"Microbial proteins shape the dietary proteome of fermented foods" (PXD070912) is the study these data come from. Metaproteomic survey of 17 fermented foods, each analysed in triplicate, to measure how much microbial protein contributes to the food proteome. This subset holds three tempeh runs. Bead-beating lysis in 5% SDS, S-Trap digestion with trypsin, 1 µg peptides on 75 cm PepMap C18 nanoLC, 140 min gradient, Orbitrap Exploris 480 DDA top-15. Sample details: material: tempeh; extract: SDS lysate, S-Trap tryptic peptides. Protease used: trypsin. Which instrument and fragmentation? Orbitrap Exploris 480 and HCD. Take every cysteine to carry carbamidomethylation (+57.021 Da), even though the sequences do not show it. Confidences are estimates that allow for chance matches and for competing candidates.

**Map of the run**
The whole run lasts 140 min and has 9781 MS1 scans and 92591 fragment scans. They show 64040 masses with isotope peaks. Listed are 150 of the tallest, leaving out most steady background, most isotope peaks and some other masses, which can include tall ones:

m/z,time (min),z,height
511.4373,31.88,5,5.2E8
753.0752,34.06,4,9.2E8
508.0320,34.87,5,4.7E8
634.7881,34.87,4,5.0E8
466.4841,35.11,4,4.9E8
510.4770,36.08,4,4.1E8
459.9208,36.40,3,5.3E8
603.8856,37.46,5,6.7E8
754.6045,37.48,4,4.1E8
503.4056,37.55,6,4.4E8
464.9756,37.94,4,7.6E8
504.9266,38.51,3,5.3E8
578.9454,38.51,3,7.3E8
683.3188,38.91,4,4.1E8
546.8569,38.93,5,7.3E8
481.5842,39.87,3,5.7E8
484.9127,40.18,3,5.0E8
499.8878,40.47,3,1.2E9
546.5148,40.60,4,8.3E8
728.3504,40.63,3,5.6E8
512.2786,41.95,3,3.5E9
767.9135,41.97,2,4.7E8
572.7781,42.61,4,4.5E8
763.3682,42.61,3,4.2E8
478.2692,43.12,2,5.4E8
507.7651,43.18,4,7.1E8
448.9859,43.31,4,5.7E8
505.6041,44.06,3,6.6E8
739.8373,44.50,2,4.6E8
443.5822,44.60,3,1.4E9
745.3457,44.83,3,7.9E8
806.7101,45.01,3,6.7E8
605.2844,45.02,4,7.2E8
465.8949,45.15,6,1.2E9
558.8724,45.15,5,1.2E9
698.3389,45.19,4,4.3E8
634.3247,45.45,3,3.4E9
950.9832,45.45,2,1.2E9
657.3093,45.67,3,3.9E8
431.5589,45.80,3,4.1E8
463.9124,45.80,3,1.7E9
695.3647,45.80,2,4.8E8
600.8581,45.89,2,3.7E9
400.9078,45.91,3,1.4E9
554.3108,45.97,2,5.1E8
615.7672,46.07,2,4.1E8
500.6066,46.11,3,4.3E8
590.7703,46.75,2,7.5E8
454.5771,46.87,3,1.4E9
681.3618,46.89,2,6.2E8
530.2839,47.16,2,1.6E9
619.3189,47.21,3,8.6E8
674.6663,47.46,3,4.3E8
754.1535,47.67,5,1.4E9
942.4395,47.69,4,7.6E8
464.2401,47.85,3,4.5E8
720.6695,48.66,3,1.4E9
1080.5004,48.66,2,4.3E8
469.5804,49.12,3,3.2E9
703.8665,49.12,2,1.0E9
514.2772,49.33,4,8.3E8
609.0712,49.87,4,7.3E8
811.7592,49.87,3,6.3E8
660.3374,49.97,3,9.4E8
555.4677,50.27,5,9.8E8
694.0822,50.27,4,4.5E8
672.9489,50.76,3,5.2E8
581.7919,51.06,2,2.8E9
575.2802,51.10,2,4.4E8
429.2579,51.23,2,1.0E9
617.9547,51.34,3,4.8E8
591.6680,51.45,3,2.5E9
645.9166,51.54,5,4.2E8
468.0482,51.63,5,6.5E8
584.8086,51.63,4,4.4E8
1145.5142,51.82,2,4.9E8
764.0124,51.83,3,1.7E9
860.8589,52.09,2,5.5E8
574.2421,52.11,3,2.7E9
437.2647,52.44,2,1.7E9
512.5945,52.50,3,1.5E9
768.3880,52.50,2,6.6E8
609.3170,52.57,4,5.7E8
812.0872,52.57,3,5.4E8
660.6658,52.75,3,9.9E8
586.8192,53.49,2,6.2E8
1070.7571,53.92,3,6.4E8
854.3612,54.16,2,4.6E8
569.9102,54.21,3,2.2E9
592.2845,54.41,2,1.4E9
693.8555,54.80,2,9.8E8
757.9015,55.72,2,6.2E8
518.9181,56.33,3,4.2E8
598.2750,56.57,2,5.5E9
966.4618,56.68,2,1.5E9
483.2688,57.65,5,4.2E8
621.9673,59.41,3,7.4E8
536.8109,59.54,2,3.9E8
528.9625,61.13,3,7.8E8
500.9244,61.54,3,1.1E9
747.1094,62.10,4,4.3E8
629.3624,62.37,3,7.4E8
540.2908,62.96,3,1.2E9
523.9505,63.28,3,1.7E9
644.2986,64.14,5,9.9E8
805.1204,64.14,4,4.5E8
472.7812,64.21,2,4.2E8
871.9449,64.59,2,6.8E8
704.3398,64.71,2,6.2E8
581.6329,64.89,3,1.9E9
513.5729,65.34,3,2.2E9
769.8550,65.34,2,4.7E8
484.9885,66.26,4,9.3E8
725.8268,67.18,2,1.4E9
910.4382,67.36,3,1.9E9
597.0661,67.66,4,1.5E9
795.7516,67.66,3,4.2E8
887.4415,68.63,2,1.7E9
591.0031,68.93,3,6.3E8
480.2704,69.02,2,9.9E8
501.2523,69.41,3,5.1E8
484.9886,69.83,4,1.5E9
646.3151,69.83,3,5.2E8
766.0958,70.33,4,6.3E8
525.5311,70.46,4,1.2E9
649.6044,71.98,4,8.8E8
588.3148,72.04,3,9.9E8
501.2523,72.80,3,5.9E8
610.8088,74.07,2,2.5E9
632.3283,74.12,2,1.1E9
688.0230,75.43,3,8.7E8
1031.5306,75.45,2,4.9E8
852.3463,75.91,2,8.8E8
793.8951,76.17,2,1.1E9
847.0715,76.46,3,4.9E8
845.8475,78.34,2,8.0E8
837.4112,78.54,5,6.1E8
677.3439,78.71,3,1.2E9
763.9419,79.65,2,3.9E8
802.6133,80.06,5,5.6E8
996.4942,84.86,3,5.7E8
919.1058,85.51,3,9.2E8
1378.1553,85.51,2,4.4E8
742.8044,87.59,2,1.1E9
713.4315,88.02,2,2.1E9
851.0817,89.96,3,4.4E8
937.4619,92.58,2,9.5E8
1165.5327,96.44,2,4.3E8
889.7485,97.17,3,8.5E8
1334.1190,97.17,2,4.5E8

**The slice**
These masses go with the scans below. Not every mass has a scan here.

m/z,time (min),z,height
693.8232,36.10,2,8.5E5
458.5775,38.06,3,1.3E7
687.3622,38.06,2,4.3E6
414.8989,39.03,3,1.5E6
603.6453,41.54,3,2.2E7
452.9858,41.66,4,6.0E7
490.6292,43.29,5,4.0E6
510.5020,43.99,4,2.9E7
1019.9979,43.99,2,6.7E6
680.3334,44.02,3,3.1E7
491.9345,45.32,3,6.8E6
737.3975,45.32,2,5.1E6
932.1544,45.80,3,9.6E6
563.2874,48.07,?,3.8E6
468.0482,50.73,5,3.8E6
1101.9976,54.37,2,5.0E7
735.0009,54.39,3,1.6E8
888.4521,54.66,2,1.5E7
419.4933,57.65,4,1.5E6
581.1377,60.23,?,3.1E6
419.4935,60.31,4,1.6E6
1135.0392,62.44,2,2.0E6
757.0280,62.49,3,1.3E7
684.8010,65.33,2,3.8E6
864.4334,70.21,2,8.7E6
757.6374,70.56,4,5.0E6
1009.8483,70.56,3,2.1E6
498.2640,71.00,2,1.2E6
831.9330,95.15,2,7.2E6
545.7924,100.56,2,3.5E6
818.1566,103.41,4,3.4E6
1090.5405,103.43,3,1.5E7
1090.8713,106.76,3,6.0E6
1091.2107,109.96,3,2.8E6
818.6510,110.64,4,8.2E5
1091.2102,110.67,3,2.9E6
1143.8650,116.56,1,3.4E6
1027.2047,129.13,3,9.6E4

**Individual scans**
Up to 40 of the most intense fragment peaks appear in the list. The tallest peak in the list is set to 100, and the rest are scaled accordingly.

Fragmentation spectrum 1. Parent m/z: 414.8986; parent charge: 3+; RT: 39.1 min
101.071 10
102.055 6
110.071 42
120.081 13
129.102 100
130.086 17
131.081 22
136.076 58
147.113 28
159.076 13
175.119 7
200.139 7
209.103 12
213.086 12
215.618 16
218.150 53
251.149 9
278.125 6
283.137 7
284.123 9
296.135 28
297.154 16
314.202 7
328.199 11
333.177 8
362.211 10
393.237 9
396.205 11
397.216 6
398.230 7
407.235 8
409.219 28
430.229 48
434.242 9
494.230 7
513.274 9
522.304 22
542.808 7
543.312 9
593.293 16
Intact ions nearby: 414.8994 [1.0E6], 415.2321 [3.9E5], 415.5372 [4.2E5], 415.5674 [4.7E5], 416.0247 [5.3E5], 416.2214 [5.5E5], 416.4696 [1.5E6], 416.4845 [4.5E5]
Likeliest peptide: SAHLLKYPDAK, probability 0.99
What each peak is: 147.113 = y1; 218.150 = y2; 333.177 = y3; 430.229 = y4; 215.618 = y4²⁺; 593.293 = y5; 542.808 = y9²⁺; 362.211 = y9³⁺; 159.076 = b2; 296.135 = b3; 409.219 = b4; 522.304 = b5; 407.235 = b7²⁺; 513.274 = b9²⁺; 129.102 = y1-H2O; 130.086 = y1-NH3; 200.139 = y2-H2O; 278.125 = b3-H2O; 398.230 = b7-H2O²⁺; 131.081 = a2; 209.103 = int(AH); 213.086 = int(PD); 251.149 = int(HL); 284.123 = int(PDA); 110.071 = imm(H); 136.076 = imm(Y); 543.312 = y9²⁺+i

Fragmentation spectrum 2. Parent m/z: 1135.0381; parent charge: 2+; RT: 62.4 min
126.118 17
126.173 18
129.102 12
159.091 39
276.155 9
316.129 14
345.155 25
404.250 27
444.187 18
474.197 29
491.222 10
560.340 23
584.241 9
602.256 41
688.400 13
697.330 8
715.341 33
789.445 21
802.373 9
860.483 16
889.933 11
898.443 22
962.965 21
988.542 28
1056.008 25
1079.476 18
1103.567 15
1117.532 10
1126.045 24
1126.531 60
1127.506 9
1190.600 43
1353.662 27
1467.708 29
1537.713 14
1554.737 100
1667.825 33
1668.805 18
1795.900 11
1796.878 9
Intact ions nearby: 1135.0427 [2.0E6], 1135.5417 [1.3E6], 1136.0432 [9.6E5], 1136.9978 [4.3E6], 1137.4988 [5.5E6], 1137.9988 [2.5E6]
Likeliest peptide: SAWEQISNYSDQATQGVKEK, probability 0.99
What each peak is: 276.155 = y2; 404.250 = y3; 560.340 = y5; 688.400 = y6; 789.445 = y7; 860.483 = y8; 988.542 = y9; 1103.567 = y10; 1190.600 = y11; 1353.662 = y12; 1467.708 = y13; 1554.737 = y14; 1667.825 = y15; 898.443 = y16²⁺; 962.965 = y17²⁺; 1056.008 = y18²⁺; 345.155 = b3; 474.197 = b4; 602.256 = b5; 715.341 = b6; 802.373 = b7; 1079.476 = b9; 129.102 = y1-H2O; 1537.713 = y14-NH3; 889.933 = y16-NH3²⁺; 584.241 = b5-H2O; 697.330 = b6-H2O; 1126.531 = parent-NH3²⁺; 316.129 = int(WE); 444.187 = int(WEQ); 159.091 = imm(W)

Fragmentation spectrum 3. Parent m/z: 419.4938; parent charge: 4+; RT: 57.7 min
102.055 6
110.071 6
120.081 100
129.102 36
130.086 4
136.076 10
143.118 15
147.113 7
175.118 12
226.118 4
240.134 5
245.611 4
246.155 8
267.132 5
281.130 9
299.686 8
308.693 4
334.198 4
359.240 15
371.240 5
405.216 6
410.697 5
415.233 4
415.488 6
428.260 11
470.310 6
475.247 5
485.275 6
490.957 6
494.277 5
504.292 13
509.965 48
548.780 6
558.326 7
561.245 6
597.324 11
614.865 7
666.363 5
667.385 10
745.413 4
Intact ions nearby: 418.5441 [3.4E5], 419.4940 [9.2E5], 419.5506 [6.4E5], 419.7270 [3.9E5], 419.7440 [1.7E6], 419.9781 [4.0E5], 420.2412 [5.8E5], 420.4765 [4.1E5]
Likeliest peptide: FGNKLKEIEEKLAR, probability 0.99
What each peak is: 175.118 = y1; 246.155 = y2; 359.240 = y3; 308.693 = y5²⁺; 745.413 = y6; 494.277 = y8²⁺; 558.326 = y9²⁺; 614.865 = y10²⁺; 490.957 = y12³⁺; 509.965 = y13³⁺; 470.310 = y4-NH3; 299.686 = y5-H2O²⁺; 485.275 = y8-H2O²⁺; 415.233 = parent-NH3⁴⁺; 102.055 = imm(E); 120.081 = imm(F); 415.488 = parent-NH3⁴⁺+i

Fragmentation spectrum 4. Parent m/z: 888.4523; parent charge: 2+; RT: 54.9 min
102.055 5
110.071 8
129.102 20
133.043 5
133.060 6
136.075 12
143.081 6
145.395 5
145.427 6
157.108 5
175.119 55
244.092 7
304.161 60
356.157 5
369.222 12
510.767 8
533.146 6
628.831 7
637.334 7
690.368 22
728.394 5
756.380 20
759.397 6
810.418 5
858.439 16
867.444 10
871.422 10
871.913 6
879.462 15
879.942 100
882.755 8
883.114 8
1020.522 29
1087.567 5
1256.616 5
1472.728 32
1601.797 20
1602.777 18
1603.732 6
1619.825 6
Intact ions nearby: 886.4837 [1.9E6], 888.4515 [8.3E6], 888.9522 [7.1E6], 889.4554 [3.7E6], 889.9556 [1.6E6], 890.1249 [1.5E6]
Likeliest peptide: Q(-nh3)FPFPRPPHQKEER, probability 0.75
What each peak is: 175.119 = y1; 304.161 = y2; 1020.522 = y8; 510.767 = y8²⁺; 637.334 = y10²⁺; 759.397 = y12²⁺; 356.157 = b3; 756.380 = b6; 1087.567 = b9; 1472.728 = b12; 1601.797 = b13; 157.108 = y1-H2O; 628.831 = y10-NH3²⁺; 879.462 = parent-H2O²⁺; 879.942 = parent-NH3²⁺; 102.055 = imm(E); 110.071 = imm(H)

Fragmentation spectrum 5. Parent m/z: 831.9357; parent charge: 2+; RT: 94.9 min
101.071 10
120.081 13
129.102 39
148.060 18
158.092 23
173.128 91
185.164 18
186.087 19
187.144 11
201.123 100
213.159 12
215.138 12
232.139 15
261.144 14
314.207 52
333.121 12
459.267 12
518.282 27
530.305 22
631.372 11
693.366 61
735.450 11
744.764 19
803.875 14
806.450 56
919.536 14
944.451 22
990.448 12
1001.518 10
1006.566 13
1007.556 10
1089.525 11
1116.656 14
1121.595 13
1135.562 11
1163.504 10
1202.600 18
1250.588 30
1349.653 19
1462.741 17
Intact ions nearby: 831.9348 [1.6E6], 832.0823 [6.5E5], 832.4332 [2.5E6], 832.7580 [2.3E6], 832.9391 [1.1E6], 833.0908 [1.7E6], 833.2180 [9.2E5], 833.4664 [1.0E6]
Likeliest peptide: TVLVDNQDFLKELE, probability 0.99
What each peak is: 148.060 = y1; 261.144 = y2; 518.282 = y4; 1135.562 = y9; 1250.588 = y10; 1349.653 = y11; 1462.741 = y12; 201.123 = b2; 314.207 = b3; 173.128 = a2; 185.164 = int(VL-CO); 213.159 = int(VL); 101.071 = imm(Q); 120.081 = imm(F)
Probable co-eluting peptide: NAMFVPHYNLNANSIIYALNGR, 3+, precursor 831.42. Ions: 186.087 = b2; 232.139 = y2; 459.267 = y4; 530.305 = y5; 693.366 = y6; 806.450 = y7; 919.536 = y8; 1006.566 = y9

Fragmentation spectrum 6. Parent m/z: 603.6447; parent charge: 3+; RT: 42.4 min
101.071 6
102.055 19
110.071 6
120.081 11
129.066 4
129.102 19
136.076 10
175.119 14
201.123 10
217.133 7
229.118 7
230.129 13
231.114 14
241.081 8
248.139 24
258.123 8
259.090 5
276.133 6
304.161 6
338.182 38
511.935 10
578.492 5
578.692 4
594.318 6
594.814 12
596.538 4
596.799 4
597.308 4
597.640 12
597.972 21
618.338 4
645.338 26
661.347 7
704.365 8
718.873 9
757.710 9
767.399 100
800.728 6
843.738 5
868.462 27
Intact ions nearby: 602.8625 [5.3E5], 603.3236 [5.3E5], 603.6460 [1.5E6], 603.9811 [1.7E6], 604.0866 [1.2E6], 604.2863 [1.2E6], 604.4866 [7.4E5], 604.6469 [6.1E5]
Likeliest peptide: QFPFPRP(ox)PHQKEER, probability 0.10; alternatively QFPFP(ox)RPPHQKEER, probability 0.10; alternatively QFPFPRPP(ox)HQKEER, probability 0.10; alternatively QFPFPRPPH(ox)QKEER, probability 0.05
What each peak is for the first candidate: 175.119 = y1; 304.161 = y2; 645.338 = y10²⁺; 718.873 = y11²⁺; 767.399 = y12²⁺; 511.935 = y12³⁺; 276.133 = b2; 258.123 = b2-H2O; 101.071 = a1; 248.139 = a2; 597.640 = parent-H2O³⁺; 597.972 = parent-NH3³⁺; 241.081 = int(EE-H2O); 259.090 = int(EE); 102.055 = imm(E); 110.071 = imm(H); 120.081 = imm(F)

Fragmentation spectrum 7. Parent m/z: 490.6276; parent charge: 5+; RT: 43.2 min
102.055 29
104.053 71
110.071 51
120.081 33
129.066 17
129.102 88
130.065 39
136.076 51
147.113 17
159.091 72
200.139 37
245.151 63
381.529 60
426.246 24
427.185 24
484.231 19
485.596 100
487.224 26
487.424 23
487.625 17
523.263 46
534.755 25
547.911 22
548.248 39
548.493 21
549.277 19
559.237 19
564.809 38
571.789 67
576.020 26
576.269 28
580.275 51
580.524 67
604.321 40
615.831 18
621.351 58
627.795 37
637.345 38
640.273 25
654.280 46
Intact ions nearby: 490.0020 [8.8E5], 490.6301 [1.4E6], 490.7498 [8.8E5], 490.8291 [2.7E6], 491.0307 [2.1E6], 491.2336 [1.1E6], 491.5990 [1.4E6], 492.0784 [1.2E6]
Likeliest peptide: MKKEQYSCDHPPASWDWRK, probability 0.90
What each peak is: 147.113 = y1; 245.151 = y3²⁺; 604.321 = y4; 523.263 = y8²⁺; 571.789 = y9²⁺; 381.529 = y9³⁺; 547.911 = y13³⁺; 654.280 = b10²⁺; 129.102 = y1-H2O; 487.224 = parent-NH3⁵⁺; 102.055 = imm(E); 104.053 = imm(M); 110.071 = imm(H); 136.076 = imm(Y); 159.091 = imm(W); 487.424 = parent-NH3⁵⁺+i; 487.625 = parent-NH3⁵⁺+2i; 548.248 = y13³⁺+i

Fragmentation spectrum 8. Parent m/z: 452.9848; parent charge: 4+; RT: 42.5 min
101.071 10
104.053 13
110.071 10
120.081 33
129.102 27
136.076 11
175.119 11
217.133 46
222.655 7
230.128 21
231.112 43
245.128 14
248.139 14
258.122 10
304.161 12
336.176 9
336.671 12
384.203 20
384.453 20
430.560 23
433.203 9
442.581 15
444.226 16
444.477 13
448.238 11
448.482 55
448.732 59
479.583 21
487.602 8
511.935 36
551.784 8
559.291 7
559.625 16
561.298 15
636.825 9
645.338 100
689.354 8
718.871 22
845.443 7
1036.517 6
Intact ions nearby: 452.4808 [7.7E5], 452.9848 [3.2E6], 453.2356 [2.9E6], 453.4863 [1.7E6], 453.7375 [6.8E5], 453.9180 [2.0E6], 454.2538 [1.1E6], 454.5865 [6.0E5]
Likeliest peptide: QFPFPRP(ox)PHQKEER, probability 0.30; alternatively QFPFPRPP(ox)HQKEER, probability 0.30; alternatively QFPFPRPPH(ox)QKEER, probability 0.15
What each peak is for the first candidate: 175.119 = y1; 304.161 = y2; 433.203 = y3; 561.298 = y4; 689.354 = y5; 1036.517 = y8; 645.338 = y10²⁺; 430.560 = y10³⁺; 718.871 = y11²⁺; 479.583 = y11³⁺; 511.935 = y12³⁺; 384.203 = y12⁴⁺; 336.176 = y5-H2O²⁺; 336.671 = y5-NH3²⁺; 636.825 = y10-NH3²⁺; 258.122 = b2-H2O; 551.784 = b9-H2O²⁺; 101.071 = a1; 248.139 = a2; 448.482 = parent-H2O⁴⁺; 448.732 = parent-NH3⁴⁺; 217.133 = int(FP-CO); 245.128 = int(FP); 110.071 = imm(H); 120.081 = imm(F); 384.453 = y12⁴⁺+i

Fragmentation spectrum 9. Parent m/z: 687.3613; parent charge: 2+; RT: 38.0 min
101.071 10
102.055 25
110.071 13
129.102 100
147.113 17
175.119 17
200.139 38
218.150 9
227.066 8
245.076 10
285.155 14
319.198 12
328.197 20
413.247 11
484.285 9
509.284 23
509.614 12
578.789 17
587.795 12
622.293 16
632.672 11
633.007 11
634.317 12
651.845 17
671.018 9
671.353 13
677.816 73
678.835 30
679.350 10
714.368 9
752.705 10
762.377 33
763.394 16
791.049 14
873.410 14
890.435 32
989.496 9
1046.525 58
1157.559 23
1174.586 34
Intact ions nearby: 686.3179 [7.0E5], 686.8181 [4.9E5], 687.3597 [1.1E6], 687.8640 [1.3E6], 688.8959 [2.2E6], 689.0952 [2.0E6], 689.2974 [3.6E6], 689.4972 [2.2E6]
Likeliest peptide: AKQGVQGAWETAK, probability 0.99
What each peak is: 147.113 = y1; 218.150 = y2; 319.198 = y3; 634.317 = y5; 762.377 = y7; 890.435 = y8; 989.496 = y9; 1046.525 = y10; 1174.586 = y11; 587.795 = y11²⁺; 651.845 = y12²⁺; 200.139 = b2; 328.197 = b3; 484.285 = b5; 578.789 = b11²⁺; 129.102 = y1-H2O; 873.410 = y8-NH3; 1157.559 = y11-NH3; 285.155 = int(QGV); 413.247 = int(KQGV); 101.071 = imm(Q); 102.055 = imm(E)

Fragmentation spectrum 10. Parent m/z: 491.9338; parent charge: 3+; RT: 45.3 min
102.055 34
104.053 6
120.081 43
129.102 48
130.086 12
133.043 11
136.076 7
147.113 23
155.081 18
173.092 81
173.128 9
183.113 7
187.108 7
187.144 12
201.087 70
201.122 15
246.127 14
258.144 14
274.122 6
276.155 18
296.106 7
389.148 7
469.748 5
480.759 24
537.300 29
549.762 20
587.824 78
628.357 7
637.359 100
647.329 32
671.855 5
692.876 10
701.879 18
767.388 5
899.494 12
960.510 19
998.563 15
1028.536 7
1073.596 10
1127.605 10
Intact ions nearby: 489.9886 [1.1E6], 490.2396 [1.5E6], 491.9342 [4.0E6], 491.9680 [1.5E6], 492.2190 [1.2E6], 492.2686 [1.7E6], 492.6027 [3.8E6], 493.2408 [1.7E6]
Likeliest peptide: AEVTLGTRQLEEK, probability 0.99
What each peak is: 147.113 = y1; 276.155 = y2; 960.510 = y8; 480.759 = y8²⁺; 1073.596 = y9; 537.300 = y9²⁺; 587.824 = y10²⁺; 637.359 = y11²⁺; 701.879 = y12²⁺; 201.087 = b2; 129.102 = y1-H2O; 130.086 = y1-NH3; 258.144 = y2-H2O; 628.357 = y11-H2O²⁺; 692.876 = y12-H2O²⁺; 173.092 = a2; 173.128 = int(VT-CO); 183.113 = int(VT-H2O); 201.122 = int(VT); 102.055 = imm(E)

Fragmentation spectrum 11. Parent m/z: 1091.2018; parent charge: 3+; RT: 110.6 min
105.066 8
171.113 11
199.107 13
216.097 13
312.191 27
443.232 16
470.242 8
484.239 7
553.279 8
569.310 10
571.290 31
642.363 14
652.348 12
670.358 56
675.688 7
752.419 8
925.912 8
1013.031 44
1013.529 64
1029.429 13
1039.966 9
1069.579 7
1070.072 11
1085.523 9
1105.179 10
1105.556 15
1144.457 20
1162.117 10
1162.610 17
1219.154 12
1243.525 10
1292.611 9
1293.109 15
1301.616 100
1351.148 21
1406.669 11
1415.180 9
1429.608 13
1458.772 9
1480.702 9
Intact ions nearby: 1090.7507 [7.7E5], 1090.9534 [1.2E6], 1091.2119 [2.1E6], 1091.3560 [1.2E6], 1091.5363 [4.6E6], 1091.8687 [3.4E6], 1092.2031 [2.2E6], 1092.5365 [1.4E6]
Likeliest peptide: TPLMQVPVLVDLN(deam)GNHLWVN(deam)CEQQYSSK, probability 0.85
What each peak is: 484.239 = y4; 1029.429 = y8; 1144.457 = y9; 1243.525 = y10; 1429.608 = y11; 925.912 = y15²⁺; 1039.966 = y17²⁺; 1301.616 = y22²⁺; 1351.148 = y23²⁺; 1415.180 = y24²⁺; 1480.702 = y25²⁺; 199.107 = b2; 312.191 = b3; 443.232 = b4; 571.290 = b5; 670.358 = b6; 1292.611 = y22-H2O²⁺; 1293.109 = y22-NH3²⁺; 1406.669 = y24-NH3²⁺; 553.279 = b5-H2O; 652.348 = b6-H2O; 171.113 = a2; 642.363 = a6; 1085.523 = parent-NH3³⁺; 470.242 = int(PLMQ); 569.310 = int(PLMQV)

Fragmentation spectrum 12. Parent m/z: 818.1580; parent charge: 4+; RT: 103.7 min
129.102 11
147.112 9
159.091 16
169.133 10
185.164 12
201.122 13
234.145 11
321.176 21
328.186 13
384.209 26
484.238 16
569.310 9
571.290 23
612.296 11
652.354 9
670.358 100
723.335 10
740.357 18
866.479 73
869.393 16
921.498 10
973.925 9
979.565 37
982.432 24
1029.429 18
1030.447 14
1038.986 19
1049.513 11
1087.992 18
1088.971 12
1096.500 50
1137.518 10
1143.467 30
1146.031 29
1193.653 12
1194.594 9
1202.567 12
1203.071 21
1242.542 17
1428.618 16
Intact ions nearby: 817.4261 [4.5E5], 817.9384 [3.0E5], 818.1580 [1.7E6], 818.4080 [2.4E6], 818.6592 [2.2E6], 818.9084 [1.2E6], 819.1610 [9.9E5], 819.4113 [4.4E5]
Compared with scan 11, this peptide measures about 1.98 Da lighter. The peaks in common include that scan's b5, b6, y4 and y8. Shifted by that mass, divided by the ion's charge: scan 11's y17²⁺ to 1038.986.
Likeliest peptide: TPLMQVPVLVDLNGNHLWVNCEQQYSSK, probability 0.95
What each peak is: 147.112 = y1; 234.145 = y2; 321.176 = y3; 484.238 = y4; 612.296 = y5; 740.357 = y6; 869.393 = y7; 1029.429 = y8; 1143.467 = y9; 1242.542 = y10; 1428.618 = y11; 982.432 = y16²⁺; 1038.986 = y17²⁺; 1096.500 = y18²⁺; 1146.031 = y19²⁺; 1202.567 = y20²⁺; 571.290 = b5; 670.358 = b6; 866.479 = b8; 979.565 = b9; 1193.653 = b11; 921.498 = b17²⁺; 129.102 = y1-H2O; 723.335 = y6-NH3; 973.925 = y16-NH3²⁺; 1087.992 = y18-NH3²⁺; 1137.518 = y19-NH3²⁺; 652.354 = b6-H2O; 328.186 = int(LVD); 569.310 = int(PLMQV); 159.091 = imm(W); 1203.071 = y20²⁺+i

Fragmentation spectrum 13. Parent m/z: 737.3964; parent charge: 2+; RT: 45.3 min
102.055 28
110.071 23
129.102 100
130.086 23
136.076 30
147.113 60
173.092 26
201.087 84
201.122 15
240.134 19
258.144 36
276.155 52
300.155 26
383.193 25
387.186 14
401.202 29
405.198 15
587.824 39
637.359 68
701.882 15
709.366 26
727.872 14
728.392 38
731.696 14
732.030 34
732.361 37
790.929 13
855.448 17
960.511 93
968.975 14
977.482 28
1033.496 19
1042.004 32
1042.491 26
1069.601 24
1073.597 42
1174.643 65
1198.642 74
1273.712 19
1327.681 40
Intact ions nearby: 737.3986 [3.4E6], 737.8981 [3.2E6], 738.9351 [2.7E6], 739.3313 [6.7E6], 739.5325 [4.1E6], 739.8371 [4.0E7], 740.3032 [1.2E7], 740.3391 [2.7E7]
The same neutral mass as scan 10, at another charge and at about the same time. Recurring here: that scan's b2, y1, y2, y8, y9, y10²⁺, y11²⁺ and y12²⁺.
Likeliest peptide: AEVTLGTRQLEEK, probability 0.99
What each peak is: 147.113 = y1; 276.155 = y2; 405.198 = y3; 960.511 = y8; 1073.597 = y9; 1174.643 = y10; 587.824 = y10²⁺; 1273.712 = y11; 637.359 = y11²⁺; 701.882 = y12²⁺; 201.087 = b2; 300.155 = b3; 401.202 = b4; 1069.601 = b10; 1198.642 = b11; 1327.681 = b12; 129.102 = y1-H2O; 130.086 = y1-NH3; 258.144 = y2-H2O; 387.186 = y3-H2O; 383.193 = b4-H2O; 173.092 = a2; 728.392 = parent-H2O²⁺; 201.122 = int(VT); 102.055 = imm(E)

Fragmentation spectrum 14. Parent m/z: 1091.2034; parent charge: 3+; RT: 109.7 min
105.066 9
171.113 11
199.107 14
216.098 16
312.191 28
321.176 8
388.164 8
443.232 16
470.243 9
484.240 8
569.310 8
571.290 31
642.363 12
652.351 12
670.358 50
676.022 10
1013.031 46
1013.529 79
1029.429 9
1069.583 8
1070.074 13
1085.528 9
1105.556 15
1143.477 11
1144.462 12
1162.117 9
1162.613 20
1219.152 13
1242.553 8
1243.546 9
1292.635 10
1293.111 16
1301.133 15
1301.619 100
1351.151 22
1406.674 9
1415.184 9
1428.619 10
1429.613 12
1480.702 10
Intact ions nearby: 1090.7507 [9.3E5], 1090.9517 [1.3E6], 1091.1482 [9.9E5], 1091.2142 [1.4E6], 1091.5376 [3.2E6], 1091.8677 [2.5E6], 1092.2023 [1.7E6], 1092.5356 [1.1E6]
Same precursor as scan 11. A modification may sit on another residue here, which would move the fragments between the two sites. The peaks in common include that scan's b5, b6, y4, y8, y22²⁺, y23²⁺, y24²⁺ and y25²⁺.
Likeliest peptide: TPLMQVPVLVDLN(deam)GN(deam)HLWVNCEQQYSSK, probability 0.55; alternatively TPLMQVPVLVDLN(deam)GNHLWVN(deam)CEQQYSSK, probability 0.15
What each peak is for the first candidate: 321.176 = y3; 484.240 = y4; 1029.429 = y8; 1143.477 = y9; 1428.619 = y11; 1301.619 = y22²⁺; 1351.151 = y23²⁺; 1415.184 = y24²⁺; 1480.702 = y25²⁺; 199.107 = b2; 312.191 = b3; 443.232 = b4; 571.290 = b5; 670.358 = b6; 1293.111 = y22-NH3²⁺; 1406.674 = y24-NH3²⁺; 652.351 = b6-H2O; 171.113 = a2; 642.363 = a6; 1085.528 = parent-NH3³⁺; 470.243 = int(PLMQ); 569.310 = int(PLMQV); 1429.613 = y11+i

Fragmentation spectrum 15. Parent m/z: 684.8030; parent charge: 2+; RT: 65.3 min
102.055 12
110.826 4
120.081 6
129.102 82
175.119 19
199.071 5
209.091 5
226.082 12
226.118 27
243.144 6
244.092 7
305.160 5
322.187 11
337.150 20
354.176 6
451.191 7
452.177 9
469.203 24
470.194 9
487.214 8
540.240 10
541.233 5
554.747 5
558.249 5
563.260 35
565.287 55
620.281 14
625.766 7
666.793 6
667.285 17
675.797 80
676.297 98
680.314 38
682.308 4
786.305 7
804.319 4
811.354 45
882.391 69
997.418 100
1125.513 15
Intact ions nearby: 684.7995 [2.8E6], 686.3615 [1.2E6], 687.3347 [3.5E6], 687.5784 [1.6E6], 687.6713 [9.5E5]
Likeliest peptide: ENKDAMDGWFR, probability 0.99
What each peak is: 175.119 = y1; 322.187 = y2; 565.287 = y4; 680.314 = y5; 811.354 = y6; 882.391 = y7; 997.418 = y8; 1125.513 = y9; 563.260 = y9²⁺; 620.281 = y10²⁺; 244.092 = b2; 487.214 = b4; 558.249 = b5; 804.319 = b7; 305.160 = y2-NH3; 554.747 = y9-NH3²⁺; 226.082 = b2-H2O; 354.176 = b3-H2O; 469.203 = b4-H2O; 540.240 = b5-H2O; 786.305 = b7-H2O; 102.055 = a1; 675.797 = parent-H2O²⁺; 243.144 = int(NK); 120.081 = imm(F); 676.297 = parent-H2O²⁺+i

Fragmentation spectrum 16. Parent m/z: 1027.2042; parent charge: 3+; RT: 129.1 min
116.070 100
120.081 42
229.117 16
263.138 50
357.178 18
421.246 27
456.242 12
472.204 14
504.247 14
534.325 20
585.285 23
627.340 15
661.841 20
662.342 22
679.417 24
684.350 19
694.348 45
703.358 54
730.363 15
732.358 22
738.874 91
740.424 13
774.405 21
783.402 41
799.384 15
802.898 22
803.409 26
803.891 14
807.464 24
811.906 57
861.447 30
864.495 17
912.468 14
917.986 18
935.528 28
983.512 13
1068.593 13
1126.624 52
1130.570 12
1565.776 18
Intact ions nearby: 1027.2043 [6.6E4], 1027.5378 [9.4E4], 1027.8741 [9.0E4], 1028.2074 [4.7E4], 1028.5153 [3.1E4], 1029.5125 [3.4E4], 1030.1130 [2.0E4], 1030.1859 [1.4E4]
Likeliest peptide: QPLVIQGAGAGNDTTAAGVLADIVDIQDLFP, probability 0.60
What each peak is: 116.070 = y1; 263.138 = y2; 679.417 = b6; 807.464 = b8; 864.495 = b9; 935.528 = b10; 1565.776 = b17; 421.246 = b4-NH3; 534.325 = b5-NH3; 357.178 = int(DIQ); 456.242 = int(VDIQ); 472.204 = int(DIQD); 504.247 = int(QDLF); 120.081 = imm(F)

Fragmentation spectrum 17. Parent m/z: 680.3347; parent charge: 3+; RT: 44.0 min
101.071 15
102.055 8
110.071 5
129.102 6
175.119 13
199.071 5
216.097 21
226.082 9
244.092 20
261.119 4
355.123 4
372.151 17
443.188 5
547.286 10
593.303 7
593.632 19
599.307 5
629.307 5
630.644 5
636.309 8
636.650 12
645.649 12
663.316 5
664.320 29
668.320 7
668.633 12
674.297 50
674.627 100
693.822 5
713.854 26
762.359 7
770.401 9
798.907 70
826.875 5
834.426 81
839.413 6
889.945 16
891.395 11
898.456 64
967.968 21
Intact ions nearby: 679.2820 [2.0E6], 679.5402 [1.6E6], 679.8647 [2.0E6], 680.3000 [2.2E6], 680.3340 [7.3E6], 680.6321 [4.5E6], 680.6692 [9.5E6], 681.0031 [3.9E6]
Likeliest peptide: NEQAGLVGHRDVTDVTGDR, probability 0.90
What each peak is: 175.119 = y1; 547.286 = y5; 664.320 = y12²⁺; 713.854 = y13²⁺; 770.401 = y14²⁺; 798.907 = y15²⁺; 834.426 = y16²⁺; 898.456 = y17²⁺; 599.307 = y17³⁺; 244.092 = b2; 372.151 = b3; 443.188 = b4; 889.945 = y17-NH3²⁺; 226.082 = b2-H2O; 355.123 = b3-NH3; 216.097 = a2; 101.071 = imm(Q); 102.055 = imm(E); 110.071 = imm(H)

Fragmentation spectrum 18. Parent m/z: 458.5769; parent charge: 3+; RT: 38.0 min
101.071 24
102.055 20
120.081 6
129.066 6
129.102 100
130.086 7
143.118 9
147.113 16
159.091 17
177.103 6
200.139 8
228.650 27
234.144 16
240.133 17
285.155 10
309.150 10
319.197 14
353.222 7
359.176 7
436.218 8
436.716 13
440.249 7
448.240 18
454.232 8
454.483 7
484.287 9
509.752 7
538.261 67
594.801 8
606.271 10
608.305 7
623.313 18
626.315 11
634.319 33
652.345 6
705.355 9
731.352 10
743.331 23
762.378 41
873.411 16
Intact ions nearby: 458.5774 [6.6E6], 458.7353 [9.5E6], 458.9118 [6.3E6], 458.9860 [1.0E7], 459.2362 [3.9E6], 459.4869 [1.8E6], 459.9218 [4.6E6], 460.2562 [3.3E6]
Same neutral mass as scan 9, at another charge and at about the same time. The peaks in common include scan 9's b2, b5, y1, y3, y5 and y7.
Likeliest peptide: AKQGVQGAWETAK, probability 0.99
What each peak is: 147.113 = y1; 319.197 = y3; 448.240 = y4; 634.319 = y5; 705.355 = y6; 762.378 = y7; 200.139 = b2; 484.287 = b5; 129.102 = y1-H2O; 130.086 = y1-NH3; 309.150 = y5-NH3²⁺; 873.411 = y8-NH3; 436.716 = y8-H2O²⁺; 652.345 = b7-NH3; 285.155 = int(QGV); 101.071 = imm(Q); 102.055 = imm(E); 159.091 = imm(W)

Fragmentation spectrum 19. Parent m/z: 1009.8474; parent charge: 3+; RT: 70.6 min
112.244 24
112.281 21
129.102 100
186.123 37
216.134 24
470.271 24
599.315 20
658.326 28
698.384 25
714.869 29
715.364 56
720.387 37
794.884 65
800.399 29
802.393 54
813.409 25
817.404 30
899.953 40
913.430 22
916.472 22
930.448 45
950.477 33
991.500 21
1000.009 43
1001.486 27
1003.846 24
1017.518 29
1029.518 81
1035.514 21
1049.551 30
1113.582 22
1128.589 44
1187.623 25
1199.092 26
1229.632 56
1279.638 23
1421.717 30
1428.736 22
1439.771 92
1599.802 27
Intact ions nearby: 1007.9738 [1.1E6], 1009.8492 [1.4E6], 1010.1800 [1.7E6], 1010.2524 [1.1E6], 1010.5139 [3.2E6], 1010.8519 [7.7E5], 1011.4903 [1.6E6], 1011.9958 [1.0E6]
Likeliest peptide: GKGGGIEVDSTGKEICPLTVVQSPNELDK, probability 0.99
What each peak is: 715.364 = y6; 802.393 = y7; 930.448 = y8; 1029.518 = y9; 1128.589 = y10; 1229.632 = y11; 1439.771 = y13; 720.387 = y13²⁺; 1599.802 = y14; 800.399 = y14²⁺; 1279.638 = y23²⁺; 1421.717 = y27²⁺; 186.123 = b2; 470.271 = b6; 599.315 = b7; 698.384 = b8; 813.409 = b9; 1001.486 = b11; 658.326 = b14²⁺; 1428.736 = b15; 714.869 = b15²⁺; 794.884 = b16²⁺; 899.953 = b18²⁺; 950.477 = b19²⁺; 1000.009 = b20²⁺; 1049.551 = b21²⁺; 1113.582 = b22²⁺; 129.102 = y1-H2O; 913.430 = y8-NH3; 991.500 = b20-NH3²⁺; 1003.846 = parent-H2O³⁺
Probable co-eluting peptide: SKLDSQVYGDHTSQITKEHLEPNLEGLTVDEAIQNK, 4+, precursor 1010.01. Ions: 216.134 = b2; 817.404 = y7; 916.472 = y8; 1017.518 = y9; 1187.623 = y11

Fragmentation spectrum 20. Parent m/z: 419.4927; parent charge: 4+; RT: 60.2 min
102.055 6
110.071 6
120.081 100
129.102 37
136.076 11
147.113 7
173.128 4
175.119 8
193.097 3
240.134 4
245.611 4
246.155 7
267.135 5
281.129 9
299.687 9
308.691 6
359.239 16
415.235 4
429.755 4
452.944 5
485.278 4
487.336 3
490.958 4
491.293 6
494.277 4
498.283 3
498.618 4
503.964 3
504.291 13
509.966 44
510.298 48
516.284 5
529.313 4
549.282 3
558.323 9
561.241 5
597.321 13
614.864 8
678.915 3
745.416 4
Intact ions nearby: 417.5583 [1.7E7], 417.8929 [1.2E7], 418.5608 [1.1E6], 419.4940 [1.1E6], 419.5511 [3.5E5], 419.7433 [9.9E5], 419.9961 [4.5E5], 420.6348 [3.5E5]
The same precursor as scan 3, but 2 min later. Recurring here: scan 3's y3, y5²⁺, y6, y8²⁺, y9²⁺, y10²⁺, y12³⁺ and y13³⁺.
Likeliest peptide: FGNKLKEIEEKLAR, probability 0.99
What each peak is: 175.119 = y1; 246.155 = y2; 359.239 = y3; 487.336 = y4; 308.691 = y5²⁺; 745.416 = y6; 429.755 = y7²⁺; 494.277 = y8²⁺; 558.323 = y9²⁺; 614.864 = y10²⁺; 678.915 = y11²⁺; 452.944 = y11³⁺; 490.958 = y12³⁺; 509.966 = y13³⁺; 299.687 = y5-H2O²⁺; 415.235 = parent-NH3⁴⁺; 102.055 = imm(E); 120.081 = imm(F); 491.293 = y12³⁺+i; 510.298 = y13³⁺+i

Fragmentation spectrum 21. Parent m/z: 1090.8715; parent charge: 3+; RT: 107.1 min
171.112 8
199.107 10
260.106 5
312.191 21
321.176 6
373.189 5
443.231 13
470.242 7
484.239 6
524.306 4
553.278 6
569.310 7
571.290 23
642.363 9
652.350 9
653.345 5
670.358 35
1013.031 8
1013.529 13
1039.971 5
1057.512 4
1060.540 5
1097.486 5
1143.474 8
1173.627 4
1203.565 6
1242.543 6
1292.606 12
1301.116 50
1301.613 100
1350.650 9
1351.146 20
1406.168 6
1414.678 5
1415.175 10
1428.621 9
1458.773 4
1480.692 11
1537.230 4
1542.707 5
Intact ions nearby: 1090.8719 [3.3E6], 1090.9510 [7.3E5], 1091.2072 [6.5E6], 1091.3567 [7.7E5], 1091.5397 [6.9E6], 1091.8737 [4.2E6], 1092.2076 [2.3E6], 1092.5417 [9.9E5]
Compared with scan 11, this peptide measures about 0.99 Da lighter. Shared peaks include scan 11's b2, b3, b4, b5, b6 and y4. Moved by the same mass, divided by the ion's charge: scan 11's y9 to 1143.474, y10 to 1242.543, y11 to 1428.621, y22²⁺ to 1301.116, y23²⁺ to 1350.650.
Likeliest peptide: TPLMQVPVLVDLN(deam)GNHLWVNCEQQYSSK, probability 0.70; alternatively TPLMQVPVLVDLNGN(deam)HLWVNCEQQYSSK, probability 0.15
What each peak is for the first candidate: 321.176 = y3; 484.239 = y4; 1143.474 = y9; 1242.543 = y10; 1428.621 = y11; 1301.116 = y22²⁺; 1350.650 = y23²⁺; 1414.678 = y24²⁺; 199.107 = b2; 312.191 = b3; 443.231 = b4; 571.290 = b5; 670.358 = b6; 1292.606 = y22-NH3²⁺; 1406.168 = y24-NH3²⁺; 553.278 = b5-H2O; 652.350 = b6-H2O; 171.112 = a2; 642.363 = a6; 260.106 = int(MQ); 373.189 = int(LMQ); 470.242 = int(PLMQ); 524.306 = int(PVLVD); 569.310 = int(PLMQV); 1301.613 = y22²⁺+i; 1351.146 = y23²⁺+i; 1415.175 = y24²⁺+i

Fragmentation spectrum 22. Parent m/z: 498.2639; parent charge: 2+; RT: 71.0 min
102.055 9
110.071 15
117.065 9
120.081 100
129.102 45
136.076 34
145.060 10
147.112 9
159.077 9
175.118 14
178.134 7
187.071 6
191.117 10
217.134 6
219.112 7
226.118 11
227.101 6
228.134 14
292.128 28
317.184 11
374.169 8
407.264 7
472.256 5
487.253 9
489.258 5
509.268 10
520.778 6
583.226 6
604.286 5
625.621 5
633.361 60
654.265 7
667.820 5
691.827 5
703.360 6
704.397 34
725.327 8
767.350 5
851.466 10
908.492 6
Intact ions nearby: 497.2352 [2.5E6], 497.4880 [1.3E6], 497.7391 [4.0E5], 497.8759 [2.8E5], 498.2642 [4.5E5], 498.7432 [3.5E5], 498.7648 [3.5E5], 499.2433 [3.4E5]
Likeliest peptide: SGFAPEFLK, probability 0.99
What each peak is: 147.112 = y1; 407.264 = y3; 633.361 = y5; 317.184 = y5²⁺; 704.397 = y6; 851.466 = y7; 908.492 = y8; 145.060 = b2; 292.128 = b3; 129.102 = y1-H2O; 117.065 = a2; 489.258 = parent-H2O²⁺; 191.117 = int(FA-CO); 219.112 = int(FA); 227.101 = int(PE); 374.169 = int(PEF); 487.253 = int(PEFL); 102.055 = imm(E); 120.081 = imm(F)

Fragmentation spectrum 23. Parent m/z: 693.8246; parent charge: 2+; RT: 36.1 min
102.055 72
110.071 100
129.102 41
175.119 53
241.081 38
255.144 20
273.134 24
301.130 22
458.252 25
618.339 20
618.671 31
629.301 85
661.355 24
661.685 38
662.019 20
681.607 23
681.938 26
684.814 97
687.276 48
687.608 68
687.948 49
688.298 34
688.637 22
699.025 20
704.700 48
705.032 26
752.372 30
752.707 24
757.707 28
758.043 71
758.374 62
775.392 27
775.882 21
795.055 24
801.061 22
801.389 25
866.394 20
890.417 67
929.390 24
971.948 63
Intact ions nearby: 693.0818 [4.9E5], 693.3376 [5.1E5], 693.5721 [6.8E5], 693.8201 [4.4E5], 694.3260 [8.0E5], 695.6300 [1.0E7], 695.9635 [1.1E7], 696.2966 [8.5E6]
Likeliest peptide: EQREEQEWPR, probability 0.35
What each peak is: 175.119 = y1; 458.252 = y3; 629.301 = y9²⁺; 929.390 = b7; 255.144 = y2-NH3; 241.081 = b2-NH3; 102.055 = a1; 684.814 = parent-H2O²⁺

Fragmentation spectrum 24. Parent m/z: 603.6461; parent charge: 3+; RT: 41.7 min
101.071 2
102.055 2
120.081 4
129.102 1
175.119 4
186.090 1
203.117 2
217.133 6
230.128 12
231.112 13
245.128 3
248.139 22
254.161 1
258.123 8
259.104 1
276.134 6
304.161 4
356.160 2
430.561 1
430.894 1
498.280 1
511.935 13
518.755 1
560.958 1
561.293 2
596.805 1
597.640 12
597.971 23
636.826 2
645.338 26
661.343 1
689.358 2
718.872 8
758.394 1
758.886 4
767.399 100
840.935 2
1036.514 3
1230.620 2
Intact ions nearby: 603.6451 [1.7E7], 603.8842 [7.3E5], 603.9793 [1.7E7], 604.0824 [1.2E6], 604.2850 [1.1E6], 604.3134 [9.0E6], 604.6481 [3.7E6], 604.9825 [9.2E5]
Likeliest peptide: QFPFPRPP(ox)HQKEER, probability 0.30; alternatively QFPFPRP(ox)PHQKEER, probability 0.30; alternatively QFPFPRPPH(ox)QKEER, probability 0.15
What each peak is for the first candidate: 175.119 = y1; 304.161 = y2; 561.293 = y4; 689.358 = y5; 1036.514 = y8; 596.805 = y9²⁺; 645.338 = y10²⁺; 718.872 = y11²⁺; 767.399 = y12²⁺; 511.935 = y12³⁺; 840.935 = y13²⁺; 560.958 = y13³⁺; 276.134 = b2; 636.826 = y10-NH3²⁺; 758.394 = y12-H2O²⁺; 758.886 = y12-NH3²⁺; 258.123 = b2-H2O; 259.104 = b2-NH3; 356.160 = b3-NH3; 1230.620 = b10-H2O; 101.071 = a1; 248.139 = a2; 597.640 = parent-H2O³⁺; 597.971 = parent-NH3³⁺; 217.133 = int(FP-CO); 245.128 = int(FP); 254.161 = int(PR); 498.280 = int(PFPR); 102.055 = imm(E); 120.081 = imm(F)

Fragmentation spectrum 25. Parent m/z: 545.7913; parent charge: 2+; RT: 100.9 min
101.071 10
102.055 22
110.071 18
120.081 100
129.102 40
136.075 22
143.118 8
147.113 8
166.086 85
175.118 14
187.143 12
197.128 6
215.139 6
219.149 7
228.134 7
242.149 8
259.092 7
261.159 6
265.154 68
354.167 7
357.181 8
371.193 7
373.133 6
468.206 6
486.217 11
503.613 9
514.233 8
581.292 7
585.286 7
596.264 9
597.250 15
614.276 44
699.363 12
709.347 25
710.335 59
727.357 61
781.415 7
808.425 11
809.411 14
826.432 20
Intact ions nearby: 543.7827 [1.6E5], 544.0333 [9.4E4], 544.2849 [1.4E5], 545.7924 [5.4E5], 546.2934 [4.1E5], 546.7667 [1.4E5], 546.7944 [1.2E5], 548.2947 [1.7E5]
Likeliest peptide: QLEENLVVF, probability 0.99
What each peak is: 166.086 = y1; 265.154 = y2; 242.149 = b2; 371.193 = b3; 614.276 = b5; 727.357 = b6; 826.432 = b7; 354.167 = b3-NH3; 596.264 = b5-H2O; 597.250 = b5-NH3; 709.347 = b6-H2O; 710.335 = b6-NH3; 808.425 = b7-H2O; 101.071 = a1; 699.363 = a6; 228.134 = int(NL); 259.092 = int(EE); 373.133 = int(EEN); 486.217 = int(LEEN); 102.055 = imm(E); 120.081 = imm(F)

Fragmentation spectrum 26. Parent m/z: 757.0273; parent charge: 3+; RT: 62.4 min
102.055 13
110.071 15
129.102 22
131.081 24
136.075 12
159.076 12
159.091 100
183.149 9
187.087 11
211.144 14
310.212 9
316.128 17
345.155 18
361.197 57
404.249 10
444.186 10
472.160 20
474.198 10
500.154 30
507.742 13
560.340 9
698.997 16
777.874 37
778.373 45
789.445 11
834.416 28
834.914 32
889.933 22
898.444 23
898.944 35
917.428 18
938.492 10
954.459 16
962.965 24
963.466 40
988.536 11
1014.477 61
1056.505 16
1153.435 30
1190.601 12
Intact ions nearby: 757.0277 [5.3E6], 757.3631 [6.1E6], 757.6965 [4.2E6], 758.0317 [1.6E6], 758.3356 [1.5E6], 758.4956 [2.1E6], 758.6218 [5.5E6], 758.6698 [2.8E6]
The same neutral mass as scan 2, in a different charge state and at about the same time. Recurring here: that scan's b4, y3, y5, y7, y9, y11, y16²⁺ and y17²⁺.
Likeliest peptide: SAWEQISNYSDQATQGVKEK, probability 0.99
What each peak is: 404.249 = y3; 560.340 = y5; 789.445 = y7; 988.536 = y9; 1190.601 = y11; 777.874 = y14²⁺; 834.416 = y15²⁺; 898.444 = y16²⁺; 962.965 = y17²⁺; 159.076 = b2; 345.155 = b3; 474.198 = b4; 129.102 = y1-H2O; 889.933 = y16-NH3²⁺; 954.459 = y17-NH3²⁺; 131.081 = a2; 316.128 = int(WE); 444.186 = int(WEQ); 102.055 = imm(E); 136.075 = imm(Y); 159.091 = imm(W); 778.373 = y14²⁺+i; 834.914 = y15²⁺+i; 898.944 = y16²⁺+i; 963.466 = y17²⁺+i

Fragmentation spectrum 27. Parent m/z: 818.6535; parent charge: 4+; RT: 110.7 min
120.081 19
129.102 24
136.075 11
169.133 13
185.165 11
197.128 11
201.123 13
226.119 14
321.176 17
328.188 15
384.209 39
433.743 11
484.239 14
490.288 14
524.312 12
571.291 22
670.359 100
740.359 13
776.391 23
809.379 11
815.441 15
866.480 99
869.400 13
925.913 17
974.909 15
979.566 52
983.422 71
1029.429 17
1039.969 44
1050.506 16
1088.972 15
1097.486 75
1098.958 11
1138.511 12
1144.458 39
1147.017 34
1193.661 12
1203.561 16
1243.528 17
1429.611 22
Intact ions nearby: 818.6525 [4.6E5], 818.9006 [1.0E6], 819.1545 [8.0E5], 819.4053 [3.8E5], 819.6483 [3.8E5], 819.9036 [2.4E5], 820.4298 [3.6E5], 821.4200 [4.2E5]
The same neutral mass as scan 11, in a different charge state and at about the same time. The peaks in common include that scan's b6, y4, y8, y9, y10, y11, y15²⁺ and y17²⁺.
Likeliest peptide: TPLMQVPVLVDLN(deam)GNHLWVN(deam)CEQQYSSK, probability 0.95
What each peak is: 321.176 = y3; 484.239 = y4; 740.359 = y6; 869.400 = y7; 1029.429 = y8; 1144.458 = y9; 1243.528 = y10; 1429.611 = y11; 925.913 = y15²⁺; 983.422 = y16²⁺; 1039.969 = y17²⁺; 1097.486 = y18²⁺; 1147.017 = y19²⁺; 1203.561 = y20²⁺; 571.291 = b5; 670.359 = b6; 866.480 = b8; 979.566 = b9; 1193.661 = b11; 129.102 = y1-H2O; 974.909 = y16-NH3²⁺; 1088.972 = y18-NH3²⁺; 1138.511 = y19-NH3²⁺; 169.133 = int(VP-CO); 197.128 = int(VP); 328.188 = int(LVD); 524.312 = int(PVLVD); 136.075 = imm(Y)

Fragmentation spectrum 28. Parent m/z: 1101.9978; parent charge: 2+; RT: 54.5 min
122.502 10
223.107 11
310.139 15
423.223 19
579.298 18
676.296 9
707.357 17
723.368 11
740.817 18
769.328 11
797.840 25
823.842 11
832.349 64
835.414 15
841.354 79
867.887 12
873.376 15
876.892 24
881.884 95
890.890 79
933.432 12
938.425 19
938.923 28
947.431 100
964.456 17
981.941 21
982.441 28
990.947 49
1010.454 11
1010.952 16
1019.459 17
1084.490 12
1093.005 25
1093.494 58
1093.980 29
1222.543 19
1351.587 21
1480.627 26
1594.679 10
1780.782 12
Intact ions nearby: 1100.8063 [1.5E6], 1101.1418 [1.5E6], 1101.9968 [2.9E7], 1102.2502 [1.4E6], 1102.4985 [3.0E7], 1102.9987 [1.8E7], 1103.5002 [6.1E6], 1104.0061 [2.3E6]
Likeliest peptide: KQGQHQQEEEEEGGSVLSGF, probability 0.99
What each peak is: 223.107 = y2; 310.139 = y3; 423.223 = y4; 723.368 = y8; 579.298 = b5; 707.357 = b6; 835.414 = b7; 964.456 = b8; 1093.494 = b9; 1222.543 = b10; 1351.587 = b11; 676.296 = b11²⁺; 1480.627 = b12; 740.817 = b12²⁺; 769.328 = b13²⁺; 1594.679 = b14; 797.840 = b14²⁺; 841.354 = b15²⁺; 1780.782 = b16; 890.890 = b16²⁺; 947.431 = b17²⁺; 990.947 = b18²⁺; 1019.459 = b19²⁺; 832.349 = b15-H2O²⁺; 881.884 = b16-H2O²⁺; 938.425 = b17-H2O²⁺; 938.923 = b17-NH3²⁺; 981.941 = b18-H2O²⁺; 982.441 = b18-NH3²⁺; 1010.454 = b19-H2O²⁺; 1010.952 = b19-NH3²⁺

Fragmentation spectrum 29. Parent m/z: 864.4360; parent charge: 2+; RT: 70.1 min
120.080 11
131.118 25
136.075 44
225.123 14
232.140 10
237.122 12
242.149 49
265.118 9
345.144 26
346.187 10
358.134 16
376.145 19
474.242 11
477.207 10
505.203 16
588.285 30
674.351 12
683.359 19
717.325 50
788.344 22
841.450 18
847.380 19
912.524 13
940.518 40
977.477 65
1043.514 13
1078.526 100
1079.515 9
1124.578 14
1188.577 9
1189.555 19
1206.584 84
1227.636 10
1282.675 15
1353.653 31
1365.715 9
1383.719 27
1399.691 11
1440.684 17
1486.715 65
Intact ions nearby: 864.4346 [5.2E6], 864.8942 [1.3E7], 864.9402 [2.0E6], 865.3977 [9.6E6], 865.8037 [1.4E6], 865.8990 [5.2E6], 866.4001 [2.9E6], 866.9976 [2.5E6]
Likeliest peptide: LQSGDALRVPSGTTYY, probability 0.99
What each peak is: 345.144 = y2; 788.344 = y7; 1043.514 = y9; 1227.636 = y11; 1399.691 = y13; 1486.715 = y14; 242.149 = b2; 841.450 = b8; 940.518 = b9; 1282.675 = b13; 1383.719 = b14; 225.123 = b2-NH3; 1365.715 = b14-H2O; 683.359 = b14-H2O²⁺; 912.524 = a9; 136.075 = imm(Y)

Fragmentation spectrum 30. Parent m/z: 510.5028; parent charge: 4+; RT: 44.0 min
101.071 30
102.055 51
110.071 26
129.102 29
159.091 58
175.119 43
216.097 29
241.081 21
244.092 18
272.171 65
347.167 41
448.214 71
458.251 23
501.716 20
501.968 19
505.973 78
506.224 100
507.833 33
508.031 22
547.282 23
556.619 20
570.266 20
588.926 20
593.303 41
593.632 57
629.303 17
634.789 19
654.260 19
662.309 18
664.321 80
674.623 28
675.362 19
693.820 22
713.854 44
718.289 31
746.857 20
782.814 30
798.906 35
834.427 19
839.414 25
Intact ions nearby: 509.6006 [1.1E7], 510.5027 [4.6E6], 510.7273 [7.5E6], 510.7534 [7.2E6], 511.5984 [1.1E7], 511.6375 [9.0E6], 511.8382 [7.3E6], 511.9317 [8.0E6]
The same neutral mass as scan 17, in a different charge state and at about the same time. The peaks in common include that scan's b2, y1, y5, y12²⁺, y13²⁺, y15²⁺ and y16²⁺.
Likeliest peptide: NEQAGLVGHRDVTDVTGDR, probability 0.99
What each peak is: 175.119 = y1; 347.167 = y3; 448.214 = y4; 547.282 = y5; 662.309 = y6; 664.321 = y12²⁺; 713.854 = y13²⁺; 798.906 = y15²⁺; 834.427 = y16²⁺; 556.619 = y16³⁺; 244.092 = b2; 746.857 = b14²⁺; 216.097 = a2; 101.071 = imm(Q); 102.055 = imm(E); 110.071 = imm(H)

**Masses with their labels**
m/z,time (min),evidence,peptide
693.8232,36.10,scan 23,EQREEQEWPR (only a guess)
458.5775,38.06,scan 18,AKQGVQGAWETAK
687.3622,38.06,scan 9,AKQGVQGAWETAK
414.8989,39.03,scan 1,SAHLLKYPDAK
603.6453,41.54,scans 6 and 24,QFPFPRPP(ox)HQKEER (only a guess)
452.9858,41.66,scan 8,QFPFPRP(ox)PHQKEER (only a guess)
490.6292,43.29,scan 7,MKKEQYSCDHPPASWDWRK
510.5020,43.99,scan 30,NEQAGLVGHRDVTDVTGDR
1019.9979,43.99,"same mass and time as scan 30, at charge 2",NEQAGLVGHRDVTDVTGDR
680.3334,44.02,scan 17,NEQAGLVGHRDVTDVTGDR
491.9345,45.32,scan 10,AEVTLGTRQLEEK
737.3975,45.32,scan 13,AEVTLGTRQLEEK
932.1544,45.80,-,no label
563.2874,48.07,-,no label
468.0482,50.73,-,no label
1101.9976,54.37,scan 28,KQGQHQQEEEEEGGSVLSGF
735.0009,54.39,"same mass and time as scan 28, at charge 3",KQGQHQQEEEEEGGSVLSGF
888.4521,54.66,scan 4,Q(-nh3)FPFPRPPHQKEER (uncertain)
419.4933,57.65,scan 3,FGNKLKEIEEKLAR
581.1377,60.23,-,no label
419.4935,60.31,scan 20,FGNKLKEIEEKLAR
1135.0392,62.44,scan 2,SAWEQISNYSDQATQGVKEK
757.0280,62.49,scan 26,SAWEQISNYSDQATQGVKEK
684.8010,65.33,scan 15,ENKDAMDGWFR
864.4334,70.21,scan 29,LQSGDALRVPSGTTYY
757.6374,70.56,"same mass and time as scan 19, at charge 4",GKGGGIEVDSTGKEICPLTVVQSPNELDK
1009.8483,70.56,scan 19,GKGGGIEVDSTGKEICPLTVVQSPNELDK
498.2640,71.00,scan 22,SGFAPEFLK
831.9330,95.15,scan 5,TVLVDNQDFLKELE
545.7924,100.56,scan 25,QLEENLVVF
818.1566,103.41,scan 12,TPLMQVPVLVDLNGNHLWVNCEQQYSSK
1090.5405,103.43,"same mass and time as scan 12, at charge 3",TPLMQVPVLVDLNGNHLWVNCEQQYSSK
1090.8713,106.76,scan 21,TPLMQVPVLVDLN(deam)GNHLWVNCEQQYSSK (site uncertain)
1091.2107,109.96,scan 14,TPLMQVPVLVDLN(deam)GN(deam)HLWVNCEQQYSSK (uncertain)
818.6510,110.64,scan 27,TPLMQVPVLVDLN(deam)GNHLWVN(deam)CEQQYSSK
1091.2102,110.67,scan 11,TPLMQVPVLVDLN(deam)GNHLWVN(deam)CEQQYSSK
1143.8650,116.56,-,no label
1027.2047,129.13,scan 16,QPLVIQGAGAGNDTTAAGVLADIVDIQDLFP (uncertain)